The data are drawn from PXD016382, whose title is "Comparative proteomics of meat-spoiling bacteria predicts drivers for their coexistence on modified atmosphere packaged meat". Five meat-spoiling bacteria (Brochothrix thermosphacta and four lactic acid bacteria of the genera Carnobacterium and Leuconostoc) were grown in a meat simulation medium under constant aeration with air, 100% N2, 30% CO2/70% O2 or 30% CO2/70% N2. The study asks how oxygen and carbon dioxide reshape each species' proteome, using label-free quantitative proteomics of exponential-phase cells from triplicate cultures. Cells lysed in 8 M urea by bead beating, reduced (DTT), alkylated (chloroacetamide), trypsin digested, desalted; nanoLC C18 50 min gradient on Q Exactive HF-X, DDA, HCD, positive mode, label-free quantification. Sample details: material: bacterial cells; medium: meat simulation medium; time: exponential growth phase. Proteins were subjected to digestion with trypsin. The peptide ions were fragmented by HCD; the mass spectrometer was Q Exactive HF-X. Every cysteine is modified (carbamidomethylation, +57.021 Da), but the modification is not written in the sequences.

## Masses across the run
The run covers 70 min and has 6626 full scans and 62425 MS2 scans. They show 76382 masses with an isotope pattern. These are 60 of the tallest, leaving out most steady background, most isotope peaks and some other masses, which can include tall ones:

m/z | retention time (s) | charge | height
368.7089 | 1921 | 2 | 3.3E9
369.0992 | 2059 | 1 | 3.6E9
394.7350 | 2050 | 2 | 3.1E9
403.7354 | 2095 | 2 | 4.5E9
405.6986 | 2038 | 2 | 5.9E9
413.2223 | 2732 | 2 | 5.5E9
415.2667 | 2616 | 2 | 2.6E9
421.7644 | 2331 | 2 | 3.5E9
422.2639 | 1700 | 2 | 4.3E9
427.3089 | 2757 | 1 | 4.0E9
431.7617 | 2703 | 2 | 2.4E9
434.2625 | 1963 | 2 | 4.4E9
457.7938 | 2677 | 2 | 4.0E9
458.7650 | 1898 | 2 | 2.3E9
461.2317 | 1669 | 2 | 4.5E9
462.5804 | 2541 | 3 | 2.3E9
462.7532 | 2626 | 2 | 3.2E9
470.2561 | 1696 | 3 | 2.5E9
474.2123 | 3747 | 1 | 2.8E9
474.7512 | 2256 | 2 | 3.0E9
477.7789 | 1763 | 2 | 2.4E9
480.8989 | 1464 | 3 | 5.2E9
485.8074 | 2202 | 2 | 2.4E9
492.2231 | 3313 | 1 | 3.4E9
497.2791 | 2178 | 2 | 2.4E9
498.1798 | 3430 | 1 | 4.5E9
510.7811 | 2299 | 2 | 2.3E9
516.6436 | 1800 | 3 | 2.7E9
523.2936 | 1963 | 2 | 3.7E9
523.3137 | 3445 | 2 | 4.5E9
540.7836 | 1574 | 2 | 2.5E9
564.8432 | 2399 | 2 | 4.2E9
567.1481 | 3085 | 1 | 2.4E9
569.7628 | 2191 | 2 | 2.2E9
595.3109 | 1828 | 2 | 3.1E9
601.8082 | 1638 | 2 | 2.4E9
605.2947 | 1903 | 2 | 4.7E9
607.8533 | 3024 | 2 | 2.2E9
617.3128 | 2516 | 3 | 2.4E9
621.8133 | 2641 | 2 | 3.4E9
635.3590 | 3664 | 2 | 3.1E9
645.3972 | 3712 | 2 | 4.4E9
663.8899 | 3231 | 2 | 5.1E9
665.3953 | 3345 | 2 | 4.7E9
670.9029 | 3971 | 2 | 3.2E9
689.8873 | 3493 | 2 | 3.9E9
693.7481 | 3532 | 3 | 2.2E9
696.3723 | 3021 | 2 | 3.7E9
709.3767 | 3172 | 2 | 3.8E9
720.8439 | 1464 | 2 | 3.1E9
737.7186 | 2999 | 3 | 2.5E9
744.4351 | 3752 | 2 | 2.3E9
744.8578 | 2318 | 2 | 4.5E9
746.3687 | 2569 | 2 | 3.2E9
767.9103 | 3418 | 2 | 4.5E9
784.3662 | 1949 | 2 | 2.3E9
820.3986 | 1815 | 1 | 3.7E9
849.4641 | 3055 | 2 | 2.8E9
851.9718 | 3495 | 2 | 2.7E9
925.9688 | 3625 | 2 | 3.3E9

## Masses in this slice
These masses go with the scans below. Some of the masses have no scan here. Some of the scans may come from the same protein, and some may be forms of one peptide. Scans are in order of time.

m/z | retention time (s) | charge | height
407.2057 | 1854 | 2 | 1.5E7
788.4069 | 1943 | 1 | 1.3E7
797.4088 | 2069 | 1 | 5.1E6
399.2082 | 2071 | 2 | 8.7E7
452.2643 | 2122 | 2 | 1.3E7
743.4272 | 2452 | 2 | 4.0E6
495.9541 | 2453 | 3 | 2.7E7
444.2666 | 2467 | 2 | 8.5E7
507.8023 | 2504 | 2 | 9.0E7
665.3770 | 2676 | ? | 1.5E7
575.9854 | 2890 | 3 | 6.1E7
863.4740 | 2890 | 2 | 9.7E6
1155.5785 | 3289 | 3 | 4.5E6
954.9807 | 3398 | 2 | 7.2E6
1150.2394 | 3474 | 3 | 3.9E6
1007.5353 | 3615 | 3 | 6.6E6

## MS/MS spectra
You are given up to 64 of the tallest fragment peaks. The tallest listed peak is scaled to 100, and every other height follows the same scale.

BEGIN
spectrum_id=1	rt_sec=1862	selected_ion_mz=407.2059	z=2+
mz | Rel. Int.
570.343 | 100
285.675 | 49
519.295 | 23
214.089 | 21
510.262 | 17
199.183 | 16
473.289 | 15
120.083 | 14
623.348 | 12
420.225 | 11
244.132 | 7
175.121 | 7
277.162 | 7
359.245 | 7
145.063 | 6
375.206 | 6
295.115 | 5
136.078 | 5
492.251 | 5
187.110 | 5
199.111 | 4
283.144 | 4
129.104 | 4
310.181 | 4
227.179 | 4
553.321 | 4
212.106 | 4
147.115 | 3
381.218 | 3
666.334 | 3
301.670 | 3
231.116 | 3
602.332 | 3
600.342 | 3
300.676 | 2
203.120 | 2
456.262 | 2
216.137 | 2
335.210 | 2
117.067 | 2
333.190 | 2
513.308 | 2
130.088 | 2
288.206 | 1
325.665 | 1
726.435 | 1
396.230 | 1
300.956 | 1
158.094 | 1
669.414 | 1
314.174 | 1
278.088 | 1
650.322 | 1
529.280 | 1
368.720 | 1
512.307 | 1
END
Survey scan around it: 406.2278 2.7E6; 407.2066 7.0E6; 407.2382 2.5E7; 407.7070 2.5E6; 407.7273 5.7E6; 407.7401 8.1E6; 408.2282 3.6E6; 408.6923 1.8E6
Interpretation: FM(ox)VSTGR (confidence 0.99)
Protein: Cof-type HAD-IIB family hydrolase (RAK27_02875, A0AAW9JQ36)
Peak labels:
y1 +R 175.121
y3 +TG 333.190
y4 +S 420.225
y5 +V 519.295
y6 +M(ox) 666.334
b2 +FM(ox) 295.115
y1-NH3 158.094
y6-CH4SO 602.332
b2-CH4SO 231.116
parent-CH4SO^2 375.206
immonium F 120.083
Another precursor seems to contribute: SGVPNAIR/2 at m/z 407.24, with b2 145.063, b3 244.132, y2 288.206, y3 359.245, y4 473.289, y5 570.343, y6 669.414, y7 726.435

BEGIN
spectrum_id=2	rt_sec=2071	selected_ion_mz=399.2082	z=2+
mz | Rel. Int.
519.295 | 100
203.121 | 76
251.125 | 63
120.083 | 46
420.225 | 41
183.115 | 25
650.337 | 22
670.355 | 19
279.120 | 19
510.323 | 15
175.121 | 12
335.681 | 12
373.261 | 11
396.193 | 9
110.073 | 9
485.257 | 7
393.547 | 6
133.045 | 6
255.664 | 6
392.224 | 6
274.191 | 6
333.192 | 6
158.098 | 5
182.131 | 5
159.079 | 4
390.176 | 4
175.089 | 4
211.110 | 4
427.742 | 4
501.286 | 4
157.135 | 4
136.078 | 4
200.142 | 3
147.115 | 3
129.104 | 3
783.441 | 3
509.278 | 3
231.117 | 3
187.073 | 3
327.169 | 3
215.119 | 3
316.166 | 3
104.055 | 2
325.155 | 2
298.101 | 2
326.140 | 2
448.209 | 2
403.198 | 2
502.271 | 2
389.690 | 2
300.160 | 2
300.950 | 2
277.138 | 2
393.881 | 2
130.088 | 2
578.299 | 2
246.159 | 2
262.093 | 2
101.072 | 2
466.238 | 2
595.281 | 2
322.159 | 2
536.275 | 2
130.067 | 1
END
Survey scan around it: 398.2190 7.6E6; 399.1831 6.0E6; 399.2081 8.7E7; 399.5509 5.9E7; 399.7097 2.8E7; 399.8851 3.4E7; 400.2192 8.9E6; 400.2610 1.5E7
Compared with scan 1, this peptide measures about 16.00 Da lighter. The peaks in common include that scan's y1, y3, y4 and y5. Moved by the same mass: that scan's b2 to 279.120, y6 to 650.337.
Interpretation: FMVSTGR (confidence 0.99)
Protein: Cof-type HAD-IIB family hydrolase (RAK27_02875, A0AAW9JQ36)
Peak labels:
y1 +R 175.121
y3 +TG 333.192
y4 +S 420.225
y5 +V 519.295
y6 +M 650.337
b2 +FM 279.120
y2-NH3 215.119
y3-NH3 316.166
y4-NH3 403.198
y5-H2O 501.286
y5-NH3 502.271
a2 251.125
int(TG) 159.079
int(MV) 231.117
immonium M 104.055
immonium F 120.083
Another precursor seems to contribute: QVDAICHVVR/3 at m/z 399.55, with y2 274.191, y3 373.261, y4 510.323, y5 670.355, y6 783.441

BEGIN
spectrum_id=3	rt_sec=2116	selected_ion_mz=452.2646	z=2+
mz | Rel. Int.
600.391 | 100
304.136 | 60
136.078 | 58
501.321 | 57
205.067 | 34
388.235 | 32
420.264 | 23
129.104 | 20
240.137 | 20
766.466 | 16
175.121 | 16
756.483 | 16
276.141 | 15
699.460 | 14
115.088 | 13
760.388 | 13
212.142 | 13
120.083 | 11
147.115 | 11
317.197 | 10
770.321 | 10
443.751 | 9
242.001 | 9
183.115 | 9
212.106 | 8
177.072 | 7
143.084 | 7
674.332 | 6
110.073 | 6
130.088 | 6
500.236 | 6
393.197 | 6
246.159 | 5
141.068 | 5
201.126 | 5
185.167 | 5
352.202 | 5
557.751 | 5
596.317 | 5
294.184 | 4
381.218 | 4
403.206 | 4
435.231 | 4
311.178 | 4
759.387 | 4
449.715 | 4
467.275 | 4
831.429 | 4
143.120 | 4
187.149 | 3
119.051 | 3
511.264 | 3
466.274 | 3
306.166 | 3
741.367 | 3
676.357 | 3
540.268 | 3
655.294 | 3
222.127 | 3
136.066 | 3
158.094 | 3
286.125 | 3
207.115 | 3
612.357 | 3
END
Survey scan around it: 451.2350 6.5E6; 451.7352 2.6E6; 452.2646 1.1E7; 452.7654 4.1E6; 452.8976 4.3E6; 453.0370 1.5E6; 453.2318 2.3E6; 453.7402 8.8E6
Interpretation: M(ox)GVVLAAAR (confidence 0.99)
Protein: Cof-type HAD-IIB family hydrolase (RAK27_02875, A0AAW9JQ36)
Peak labels:
y1 +R 175.121
y2 +A 246.159
y3 +A 317.197
y4 +A 388.235
y5 +L 501.321
y6 +V 600.391
y7 +V 699.460
y8 +G 756.483
b2 +M(ox)G 205.067
b3 +V 304.136
b4 +V 403.206
y1-NH3 158.094
b2-CH4SO 141.068
b3-CH4SO 240.137
b3-H2O 286.125
a2 177.072
a3 276.141
parent-CH4SO^2 420.264
parent-NH3^2 443.751
int(AA-CO) 115.088
int(AA) 143.084

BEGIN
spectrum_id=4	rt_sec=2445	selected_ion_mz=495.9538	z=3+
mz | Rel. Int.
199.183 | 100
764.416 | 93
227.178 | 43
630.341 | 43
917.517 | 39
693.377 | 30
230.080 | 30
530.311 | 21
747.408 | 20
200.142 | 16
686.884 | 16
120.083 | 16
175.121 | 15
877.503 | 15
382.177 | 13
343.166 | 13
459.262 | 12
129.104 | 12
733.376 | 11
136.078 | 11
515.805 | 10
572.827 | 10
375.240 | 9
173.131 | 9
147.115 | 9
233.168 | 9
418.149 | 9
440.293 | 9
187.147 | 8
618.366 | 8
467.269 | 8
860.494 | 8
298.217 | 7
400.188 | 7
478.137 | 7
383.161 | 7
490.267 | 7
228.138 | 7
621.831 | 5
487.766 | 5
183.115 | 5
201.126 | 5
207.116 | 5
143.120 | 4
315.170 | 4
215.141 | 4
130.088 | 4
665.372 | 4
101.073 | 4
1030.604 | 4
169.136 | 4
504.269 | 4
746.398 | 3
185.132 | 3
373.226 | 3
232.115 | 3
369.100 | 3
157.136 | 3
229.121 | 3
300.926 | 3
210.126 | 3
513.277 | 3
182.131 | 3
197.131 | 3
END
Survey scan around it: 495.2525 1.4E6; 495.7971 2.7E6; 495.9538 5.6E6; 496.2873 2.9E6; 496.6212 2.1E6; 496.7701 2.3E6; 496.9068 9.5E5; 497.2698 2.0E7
Interpretation: IIDNIGIEKDTVR (confidence 0.99)
Protein: Cof-type HAD-IIB family hydrolase (RAK27_02875, A0AAW9JQ36)
Peak labels:
y1 +R 175.121
y3 +TV 375.240
y4 +D 490.267
y5 +K 618.366
y6 +E 747.408
y7 +I 860.494
y8 +G 917.517
y8^2 459.262
y9 +I 1030.604
y9^2 515.805
y10^2 +N 572.827
y11^2 +D 630.341
y12^2 +I 686.884
b2 +II 227.178
y11-NH3^2 621.831
a2 199.183
int(TV-CO) 173.131
int(TV-H2O) 183.115
int(NI-CO) 200.142
int(TV) 201.126
int(NI) 228.138
int(ID) 229.121
int(DN) 230.080
int(IDN) 343.166
int(DNIG) 400.188
Another precursor seems to contribute: ILAYGNAIR/2 at m/z 495.80, with b3 298.217, y5 530.311, y6 693.377, y7 764.416, y8 877.503

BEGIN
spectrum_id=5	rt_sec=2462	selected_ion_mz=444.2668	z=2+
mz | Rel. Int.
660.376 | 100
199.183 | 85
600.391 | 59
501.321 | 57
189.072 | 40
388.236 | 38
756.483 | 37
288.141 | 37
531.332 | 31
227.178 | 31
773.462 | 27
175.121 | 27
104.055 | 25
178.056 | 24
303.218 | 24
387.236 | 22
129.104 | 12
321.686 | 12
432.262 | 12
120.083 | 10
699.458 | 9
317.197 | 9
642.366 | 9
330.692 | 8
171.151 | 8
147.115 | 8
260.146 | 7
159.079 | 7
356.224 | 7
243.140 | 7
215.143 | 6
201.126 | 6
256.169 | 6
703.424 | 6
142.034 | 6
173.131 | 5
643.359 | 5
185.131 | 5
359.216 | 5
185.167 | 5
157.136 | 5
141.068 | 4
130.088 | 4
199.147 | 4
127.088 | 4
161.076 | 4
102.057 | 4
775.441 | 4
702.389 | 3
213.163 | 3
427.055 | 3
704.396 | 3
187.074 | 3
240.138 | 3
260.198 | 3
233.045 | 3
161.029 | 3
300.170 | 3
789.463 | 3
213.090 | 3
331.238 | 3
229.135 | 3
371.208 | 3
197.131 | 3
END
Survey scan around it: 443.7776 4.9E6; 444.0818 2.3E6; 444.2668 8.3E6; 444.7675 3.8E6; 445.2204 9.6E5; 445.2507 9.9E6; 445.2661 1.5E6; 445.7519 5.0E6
Against scan 3, this peptide measures about 16.00 Da lighter. Recurring here: that scan's y1, y3, y4, y5, y6, y7 and y8. Shifted by that mass: scan 3's b2 to 189.072, b3 to 288.141.
Interpretation: MGVVLAAAR (confidence 0.99)
Protein: Cof-type HAD-IIB family hydrolase (RAK27_02875, A0AAW9JQ36)
Peak labels:
y1 +R 175.121
y3 +AA 317.197
y4 +A 388.236
y5 +L 501.321
y6 +V 600.391
y7 +V 699.458
y8 +G 756.483
b2 +MG 189.072
b3 +V 288.141
y2-NH3 229.135
y3-NH3 300.170
y4-NH3 371.208
a2 161.076
a3 260.146
int(GVV) 256.169
immonium M 104.055

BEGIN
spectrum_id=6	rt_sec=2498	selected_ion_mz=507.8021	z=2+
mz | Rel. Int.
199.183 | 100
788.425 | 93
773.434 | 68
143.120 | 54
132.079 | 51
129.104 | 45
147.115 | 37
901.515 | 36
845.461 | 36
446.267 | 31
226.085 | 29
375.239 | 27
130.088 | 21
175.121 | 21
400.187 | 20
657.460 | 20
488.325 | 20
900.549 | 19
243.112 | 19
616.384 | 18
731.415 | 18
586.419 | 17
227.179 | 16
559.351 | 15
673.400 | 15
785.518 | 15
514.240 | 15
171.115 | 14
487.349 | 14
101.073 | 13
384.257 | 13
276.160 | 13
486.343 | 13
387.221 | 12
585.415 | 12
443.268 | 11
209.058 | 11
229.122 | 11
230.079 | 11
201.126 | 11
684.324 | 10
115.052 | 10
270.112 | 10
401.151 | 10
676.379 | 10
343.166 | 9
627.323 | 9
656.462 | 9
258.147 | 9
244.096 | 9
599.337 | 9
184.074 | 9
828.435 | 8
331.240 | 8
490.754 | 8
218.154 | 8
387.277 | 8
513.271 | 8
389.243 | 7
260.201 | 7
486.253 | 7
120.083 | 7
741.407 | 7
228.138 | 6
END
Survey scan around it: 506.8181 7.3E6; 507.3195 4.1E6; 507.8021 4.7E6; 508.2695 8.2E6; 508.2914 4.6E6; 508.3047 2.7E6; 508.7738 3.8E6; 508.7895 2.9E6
Relative to scan 4, the neutral mass is about 471.25 Da lighter. The peaks in common include that scan's b2. Shifted by that mass: that scan's y5 to 147.115 (y1 here), y6 to 276.160 (y2 here), y7 to 389.243 (y3 here), y8 to 446.267 (y4 here), y9 to 559.351 (y5 here).
Interpretation: IIDNIGIEK (confidence 0.99)
Protein: Cof-type HAD-IIB family hydrolase (RAK27_02875, A0AAW9JQ36)
Peak labels:
y1 +K 147.115
y2 +E 276.160
y3 +I 389.243
y4 +G 446.267
y5 +I 559.351
y6 +N 673.400
y7 +D 788.425
y8 +I 901.515
b2 +II 227.179
y1-H2O 129.104
y1-NH3 130.088
y2-H2O 258.147
a2 199.183
int(IDN) 343.166
int(DNIG) 400.187

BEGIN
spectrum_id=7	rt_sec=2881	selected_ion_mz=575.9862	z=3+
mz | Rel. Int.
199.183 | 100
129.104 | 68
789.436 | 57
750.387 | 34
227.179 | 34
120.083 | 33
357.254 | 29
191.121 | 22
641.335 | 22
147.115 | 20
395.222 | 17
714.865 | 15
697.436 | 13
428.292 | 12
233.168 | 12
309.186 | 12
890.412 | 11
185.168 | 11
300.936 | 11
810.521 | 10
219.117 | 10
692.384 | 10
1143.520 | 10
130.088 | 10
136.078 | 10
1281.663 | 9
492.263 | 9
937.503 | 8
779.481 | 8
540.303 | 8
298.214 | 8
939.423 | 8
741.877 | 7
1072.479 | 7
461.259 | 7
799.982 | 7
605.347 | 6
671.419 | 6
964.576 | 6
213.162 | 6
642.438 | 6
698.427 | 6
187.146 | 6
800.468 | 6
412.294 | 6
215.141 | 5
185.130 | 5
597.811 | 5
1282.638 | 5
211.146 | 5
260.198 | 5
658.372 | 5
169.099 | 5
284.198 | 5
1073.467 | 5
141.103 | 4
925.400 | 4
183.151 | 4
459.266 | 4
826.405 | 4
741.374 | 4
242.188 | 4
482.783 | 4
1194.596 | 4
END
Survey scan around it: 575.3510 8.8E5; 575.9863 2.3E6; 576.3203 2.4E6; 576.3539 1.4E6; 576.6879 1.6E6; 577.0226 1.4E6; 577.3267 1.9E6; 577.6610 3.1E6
Interpretation: LIAFSDDGQHTLAPIK (confidence 0.99)
Protein: Cof-type HAD-IIB family hydrolase (RAK27_02875, A0AAW9JQ36)
Peak labels:
y1 +K 147.115
y2 +I 260.198
y3 +P 357.254
y4 +A 428.292
y6 +TL 642.438
y7 +H 779.481
y9 +GQ 964.576
y9^2 482.783
y10^2 +D 540.303
y11^2 +D 597.811
y12 +S 1281.663
y12^2 641.335
y13^2 +F 714.865
y14^2 +A 750.387
b2 +LI 227.179
b3 +A 298.214
y1-H2O 129.104
y1-NH3 130.088
y2-H2O 242.188
y14-H2O^2 741.374
y14-NH3^2 741.877
a2 199.183
int(AP-CO) 141.103
int(AP) 169.099
int(PI-CO) 183.151
int(IA) 185.130
int(TL-CO) 187.146
int(AF-CO) 191.121
int(PI) 211.146
int(TL) 215.141
int(AF) 219.117
immonium F 120.083

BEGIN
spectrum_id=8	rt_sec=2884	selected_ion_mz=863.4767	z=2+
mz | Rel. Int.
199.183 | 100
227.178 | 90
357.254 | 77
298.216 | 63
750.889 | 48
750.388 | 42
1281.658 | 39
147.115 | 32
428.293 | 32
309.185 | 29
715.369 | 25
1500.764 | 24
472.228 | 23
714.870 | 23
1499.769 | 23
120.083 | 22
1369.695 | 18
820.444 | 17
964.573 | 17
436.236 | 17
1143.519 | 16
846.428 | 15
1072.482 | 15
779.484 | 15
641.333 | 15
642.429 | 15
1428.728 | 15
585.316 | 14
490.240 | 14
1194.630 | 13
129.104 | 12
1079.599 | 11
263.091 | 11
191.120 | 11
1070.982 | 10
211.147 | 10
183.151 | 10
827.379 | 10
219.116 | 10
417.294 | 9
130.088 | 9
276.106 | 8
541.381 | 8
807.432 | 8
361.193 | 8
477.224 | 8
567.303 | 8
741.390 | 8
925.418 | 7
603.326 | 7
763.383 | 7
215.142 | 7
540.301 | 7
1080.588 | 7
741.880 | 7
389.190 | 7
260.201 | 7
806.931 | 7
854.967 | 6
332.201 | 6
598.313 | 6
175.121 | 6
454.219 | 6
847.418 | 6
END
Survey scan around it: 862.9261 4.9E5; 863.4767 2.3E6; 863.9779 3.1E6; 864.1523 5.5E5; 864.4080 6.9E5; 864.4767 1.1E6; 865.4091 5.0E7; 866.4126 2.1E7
Same neutral mass as scan 7, at another charge and at about the same time. Recurring here: scan 7's y6, y7, y9, y10^2, y12, y12^2, y13^2 and y14^2.
Interpretation: LIAFSDDGQHTLAPIK (confidence 0.99)
Protein: Cof-type HAD-IIB family hydrolase (RAK27_02875, A0AAW9JQ36)
Peak labels:
y1 +K 147.115
y2 +I 260.201
y3 +P 357.254
y4 +A 428.293
y5 +L 541.381
y6 +T 642.429
y7 +H 779.484
y9 +GQ 964.573
y10 +D 1079.599
y10^2 540.301
y11 +D 1194.630
y12 +S 1281.658
y12^2 641.333
y13 +F 1428.728
y13^2 714.870
y14 +A 1499.769
y14^2 750.388
y15^2 +I 806.931
b2 +LI 227.178
b3 +A 298.216
b13 1369.695
y1-H2O 129.104
y1-NH3 130.088
y14-H2O^2 741.390
y14-NH3^2 741.880
a2 199.183
parent-NH3^2 854.967
int(PI-CO) 183.151
int(AF-CO) 191.120
int(PI) 211.147
int(TL) 215.142
int(AF) 219.116
int(IAF) 332.201
immonium F 120.083
y13^2 isotope 715.369
y14^2 isotope 750.889
y15^2 isotope 807.432
y14 isotope 1500.764

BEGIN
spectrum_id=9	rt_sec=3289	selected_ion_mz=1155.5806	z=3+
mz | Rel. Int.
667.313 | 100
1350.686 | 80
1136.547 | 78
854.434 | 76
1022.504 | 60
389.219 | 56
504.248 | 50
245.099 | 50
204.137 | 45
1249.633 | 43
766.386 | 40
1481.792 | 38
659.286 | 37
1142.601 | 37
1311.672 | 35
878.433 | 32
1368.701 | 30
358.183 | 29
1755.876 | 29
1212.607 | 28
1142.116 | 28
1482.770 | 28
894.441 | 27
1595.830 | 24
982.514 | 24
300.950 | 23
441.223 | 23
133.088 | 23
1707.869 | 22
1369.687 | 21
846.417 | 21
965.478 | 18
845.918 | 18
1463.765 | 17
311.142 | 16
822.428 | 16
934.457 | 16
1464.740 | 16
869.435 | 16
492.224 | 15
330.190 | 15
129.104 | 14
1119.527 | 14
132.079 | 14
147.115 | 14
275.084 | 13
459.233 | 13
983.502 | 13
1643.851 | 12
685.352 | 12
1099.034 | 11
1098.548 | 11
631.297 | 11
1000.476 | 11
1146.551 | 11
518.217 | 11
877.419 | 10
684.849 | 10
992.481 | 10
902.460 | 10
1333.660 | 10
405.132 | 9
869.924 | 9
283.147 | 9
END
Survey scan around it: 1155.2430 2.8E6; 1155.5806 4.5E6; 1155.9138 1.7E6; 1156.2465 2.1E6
Interpretation: GYTEAHPLLTEVGINCPM(ox)ITLNGAQVYDGQGK as its M+2 isotope (confidence 0.95)
Protein: Cof-type HAD-IIB family hydrolase (RAK27_02875, A0AAW9JQ36)
Peak labels:
y1 +K 147.115
y2 +G 204.137
y4 +GQ 389.219
y5 +D 504.248
y6 +Y 667.313
y7 +V 766.386
y8 +Q 894.441
y9 +A 965.478
y10 +G 1022.504
y11 +N 1136.547
y12 +L 1249.633
y13 +T 1350.686
y14 +I 1463.765
y16 +PM(ox) 1707.869
y16^2 854.434
y17^2 +C 934.457
b6 659.286
b8 +PL 869.435
b9 +L 982.514
b11 +TE 1212.607
b12 +V 1311.672
b13 +G 1368.701
b13^2 684.849
b14 +I 1481.792
b15 +N 1595.830
b16 +C 1755.876
b16^2 878.433
b18^2 +PM(ox) 1000.476
y1-H2O 129.104
y8-NH3 877.419
y11-NH3 1119.527
y13-NH3 1333.660
y16-CH4SO 1643.851
y16-CH4SO^2 822.428
y16-NH3^2 845.918
b16-NH3^2 869.924
b20-H2O^2 1098.548
b20-NH3^2 1099.034
int(PM(ox)) 245.099
int(NC) 275.084
int(PM(ox)I) 358.183
int(CPM(ox)) 405.132
int(PM(ox)IT) 459.233
int(CPM(ox)I) 518.217
b13^2 isotope 685.352
y16-NH3^2 isotope 846.417

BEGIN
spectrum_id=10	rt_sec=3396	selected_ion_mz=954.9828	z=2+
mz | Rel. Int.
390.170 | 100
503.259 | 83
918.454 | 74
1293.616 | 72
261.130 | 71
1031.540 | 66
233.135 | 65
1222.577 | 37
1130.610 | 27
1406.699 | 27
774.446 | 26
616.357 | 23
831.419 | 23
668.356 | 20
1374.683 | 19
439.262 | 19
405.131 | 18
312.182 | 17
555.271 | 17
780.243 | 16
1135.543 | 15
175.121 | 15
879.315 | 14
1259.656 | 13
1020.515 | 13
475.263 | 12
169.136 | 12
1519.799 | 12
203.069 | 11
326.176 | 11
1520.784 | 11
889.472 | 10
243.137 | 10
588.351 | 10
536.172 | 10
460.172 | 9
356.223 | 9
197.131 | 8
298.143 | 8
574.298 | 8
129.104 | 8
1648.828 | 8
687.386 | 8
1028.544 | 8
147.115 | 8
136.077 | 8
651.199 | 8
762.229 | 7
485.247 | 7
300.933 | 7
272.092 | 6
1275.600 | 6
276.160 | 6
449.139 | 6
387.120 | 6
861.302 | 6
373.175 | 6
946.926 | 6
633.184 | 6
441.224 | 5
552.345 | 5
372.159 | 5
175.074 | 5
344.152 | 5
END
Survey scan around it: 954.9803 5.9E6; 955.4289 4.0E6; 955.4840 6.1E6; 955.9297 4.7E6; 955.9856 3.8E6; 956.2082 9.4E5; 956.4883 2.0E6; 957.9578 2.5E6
Interpretation: M(ox)IELIASDMDGTLLNEK (confidence 0.99)
Protein: Cof-type HAD-IIB family hydrolase (RAK27_02875, A0AAW9JQ36)
Peak labels:
y1 +K 147.115
y2 +E 276.160
y7 774.446
y8 +D 889.472
y9 +M 1020.515
y10 +D 1135.543
y11 +S 1222.577
y12 +A 1293.616
y13 +I 1406.699
y14 +L 1519.799
y15 +E 1648.828
b2 +M(ox)I 261.130
b3 +E 390.170
b4 +L 503.259
b6 +IA 687.386
y1-H2O 129.104
y3-NH3 373.175
y12-H2O 1275.600
b2-CH4SO 197.131
b3-CH4SO 326.176
b3-H2O 372.159
b4-CH4SO 439.262
b4-H2O 485.247
b5-CH4SO 552.345
a2 233.135
a4 475.263
int(SD-CO) 175.074
int(SD) 203.069
int(IE) 243.137
int(IEL) 356.223
int(SDMD) 449.139

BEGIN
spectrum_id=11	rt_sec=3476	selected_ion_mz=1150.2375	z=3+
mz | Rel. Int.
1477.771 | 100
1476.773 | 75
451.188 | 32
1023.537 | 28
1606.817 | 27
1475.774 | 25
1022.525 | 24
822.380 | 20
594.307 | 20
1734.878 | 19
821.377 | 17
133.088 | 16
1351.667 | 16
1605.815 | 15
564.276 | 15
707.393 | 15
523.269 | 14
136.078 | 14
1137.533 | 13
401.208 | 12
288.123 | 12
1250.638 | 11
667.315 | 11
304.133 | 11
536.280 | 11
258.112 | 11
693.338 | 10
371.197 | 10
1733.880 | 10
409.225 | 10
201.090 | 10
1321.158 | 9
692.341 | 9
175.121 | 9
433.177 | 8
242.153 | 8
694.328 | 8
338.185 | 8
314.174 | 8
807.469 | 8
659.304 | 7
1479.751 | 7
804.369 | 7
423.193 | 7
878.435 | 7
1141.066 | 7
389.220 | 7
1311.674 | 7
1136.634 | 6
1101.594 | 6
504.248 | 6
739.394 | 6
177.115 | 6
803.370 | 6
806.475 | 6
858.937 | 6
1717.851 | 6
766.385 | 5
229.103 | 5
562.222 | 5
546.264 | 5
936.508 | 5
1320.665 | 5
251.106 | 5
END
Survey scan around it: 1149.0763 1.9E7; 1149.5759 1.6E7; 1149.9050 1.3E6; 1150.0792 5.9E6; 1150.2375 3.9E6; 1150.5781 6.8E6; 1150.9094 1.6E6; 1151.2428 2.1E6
Interpretation: GYTEAHPLLTEVGINCPMITLN(deam)GAQVYDGQGK as its M+1 isotope (confidence 0.85); or GYTEAHPLLTEVGINCPMITLNGAQ(deam)VYDGQGK as its M+1 isotope (confidence 0.05)
Protein: Cof-type HAD-IIB family hydrolase (RAK27_02875, A0AAW9JQ36)
Peak labels (first sequence):
y4 389.220
y5 +D 504.248
y6 +Y 667.315
y7 +V 766.385
y11 1137.533
y13 +TL 1351.667
b4 451.188
b12 1311.674
b16^2 878.435
b3-H2O 304.133
b4-H2O 433.177
a4 423.193
immonium Y 136.078

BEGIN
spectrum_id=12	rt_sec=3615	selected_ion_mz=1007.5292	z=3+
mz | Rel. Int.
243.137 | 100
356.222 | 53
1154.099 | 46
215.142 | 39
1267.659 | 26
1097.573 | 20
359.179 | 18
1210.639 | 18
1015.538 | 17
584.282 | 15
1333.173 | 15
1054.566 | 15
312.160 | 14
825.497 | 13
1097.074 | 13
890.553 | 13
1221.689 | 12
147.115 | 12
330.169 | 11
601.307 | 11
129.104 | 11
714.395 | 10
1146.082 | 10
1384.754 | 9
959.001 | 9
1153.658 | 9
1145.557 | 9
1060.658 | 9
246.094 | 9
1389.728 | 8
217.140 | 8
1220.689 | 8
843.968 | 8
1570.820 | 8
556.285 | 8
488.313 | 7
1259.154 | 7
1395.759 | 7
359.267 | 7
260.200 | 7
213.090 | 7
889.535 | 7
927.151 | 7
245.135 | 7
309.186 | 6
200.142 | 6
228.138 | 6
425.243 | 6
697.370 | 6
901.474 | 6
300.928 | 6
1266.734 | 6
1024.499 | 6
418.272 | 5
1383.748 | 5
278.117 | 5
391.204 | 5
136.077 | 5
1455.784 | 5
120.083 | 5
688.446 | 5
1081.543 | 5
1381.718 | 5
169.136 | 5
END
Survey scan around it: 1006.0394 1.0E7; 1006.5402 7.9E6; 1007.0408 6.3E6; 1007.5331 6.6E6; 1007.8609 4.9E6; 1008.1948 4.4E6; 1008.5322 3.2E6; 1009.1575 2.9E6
Interpretation: LELMNINYIDDYKELVNDHSIEVLK (confidence 0.99)
Protein: Cof-type HAD-IIB family hydrolase (RAK27_02875, A0AAW9JQ36)
Peak labels:
y1 +K 147.115
y2 +L 260.200
y3 +V 359.267
y4 +E 488.313
y7 +HSI 825.497
y9 +ND 1054.566
y11 +LV 1266.734
y12 +E 1395.759
y14^2 +YK 843.968
y15^2 +D 901.474
y16^2 +D 959.001
y17^2 +I 1015.538
y18^2 +Y 1097.074
y19^2 +N 1154.099
y20^2 +I 1210.639
y21^2 +N 1267.659
y22^2 +M 1333.173
y23^2 +L 1389.728
b2 +LE 243.137
b3 +L 356.222
b5 +MN 601.307
b6 +I 714.395
y1-H2O 129.104
y21-NH3^2 1259.154
b5-NH3 584.282
b6-NH3 697.370
a2 215.142
int(NI-CO) 200.142
int(LM-CO) 217.140
int(NI) 228.138
int(LM) 245.135
int(MN) 246.094
int(NY) 278.117
int(SIE-H2O) 312.160
int(SIE) 330.169
int(LMN) 359.179
int(INY) 391.204
immonium Y 136.077
y18^2 isotope 1097.573

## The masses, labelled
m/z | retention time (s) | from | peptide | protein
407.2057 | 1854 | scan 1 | FM(ox)VSTGR | Cof-type HAD-IIB family hydrolase (A0AAW9JQ36)
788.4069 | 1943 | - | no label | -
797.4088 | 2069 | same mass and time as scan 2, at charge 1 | FMVSTGR | Cof-type HAD-IIB family hydrolase (A0AAW9JQ36)
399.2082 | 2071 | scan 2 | FMVSTGR | Cof-type HAD-IIB family hydrolase (A0AAW9JQ36)
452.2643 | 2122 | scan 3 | M(ox)GVVLAAAR | Cof-type HAD-IIB family hydrolase (A0AAW9JQ36)
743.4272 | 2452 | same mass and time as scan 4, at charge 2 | IIDNIGIEKDTVR | Cof-type HAD-IIB family hydrolase (A0AAW9JQ36)
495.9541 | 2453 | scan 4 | IIDNIGIEKDTVR | Cof-type HAD-IIB family hydrolase (A0AAW9JQ36)
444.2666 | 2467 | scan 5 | MGVVLAAAR | Cof-type HAD-IIB family hydrolase (A0AAW9JQ36)
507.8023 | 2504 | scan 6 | IIDNIGIEK | Cof-type HAD-IIB family hydrolase (A0AAW9JQ36)
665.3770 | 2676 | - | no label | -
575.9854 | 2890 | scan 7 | LIAFSDDGQHTLAPIK | Cof-type HAD-IIB family hydrolase (A0AAW9JQ36)
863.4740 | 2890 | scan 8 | LIAFSDDGQHTLAPIK | Cof-type HAD-IIB family hydrolase (A0AAW9JQ36)
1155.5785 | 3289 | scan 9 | GYTEAHPLLTEVGINCPM(ox)ITLNGAQVYDGQGK as its M+2 isotope | Cof-type HAD-IIB family hydrolase (A0AAW9JQ36)
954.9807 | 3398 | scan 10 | M(ox)IELIASDMDGTLLNEK | Cof-type HAD-IIB family hydrolase (A0AAW9JQ36)
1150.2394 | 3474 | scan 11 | GYTEAHPLLTEVGINCPMITLN(deam)GAQVYDGQGK as its M+1 isotope | Cof-type HAD-IIB family hydrolase (A0AAW9JQ36)
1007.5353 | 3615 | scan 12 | LELMNINYIDDYKELVNDHSIEVLK | Cof-type HAD-IIB family hydrolase (A0AAW9JQ36)

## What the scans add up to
- Scans 1, 2, 3, 4, 5, 6, 7, 8, 9, 10, 11 and 12: 8 peptides of Cof-type HAD-IIB family hydrolase (RAK27_02875, A0AAW9JQ36). These scans cover residues 1-17, 38-89 and 137-186 of its 289 residues.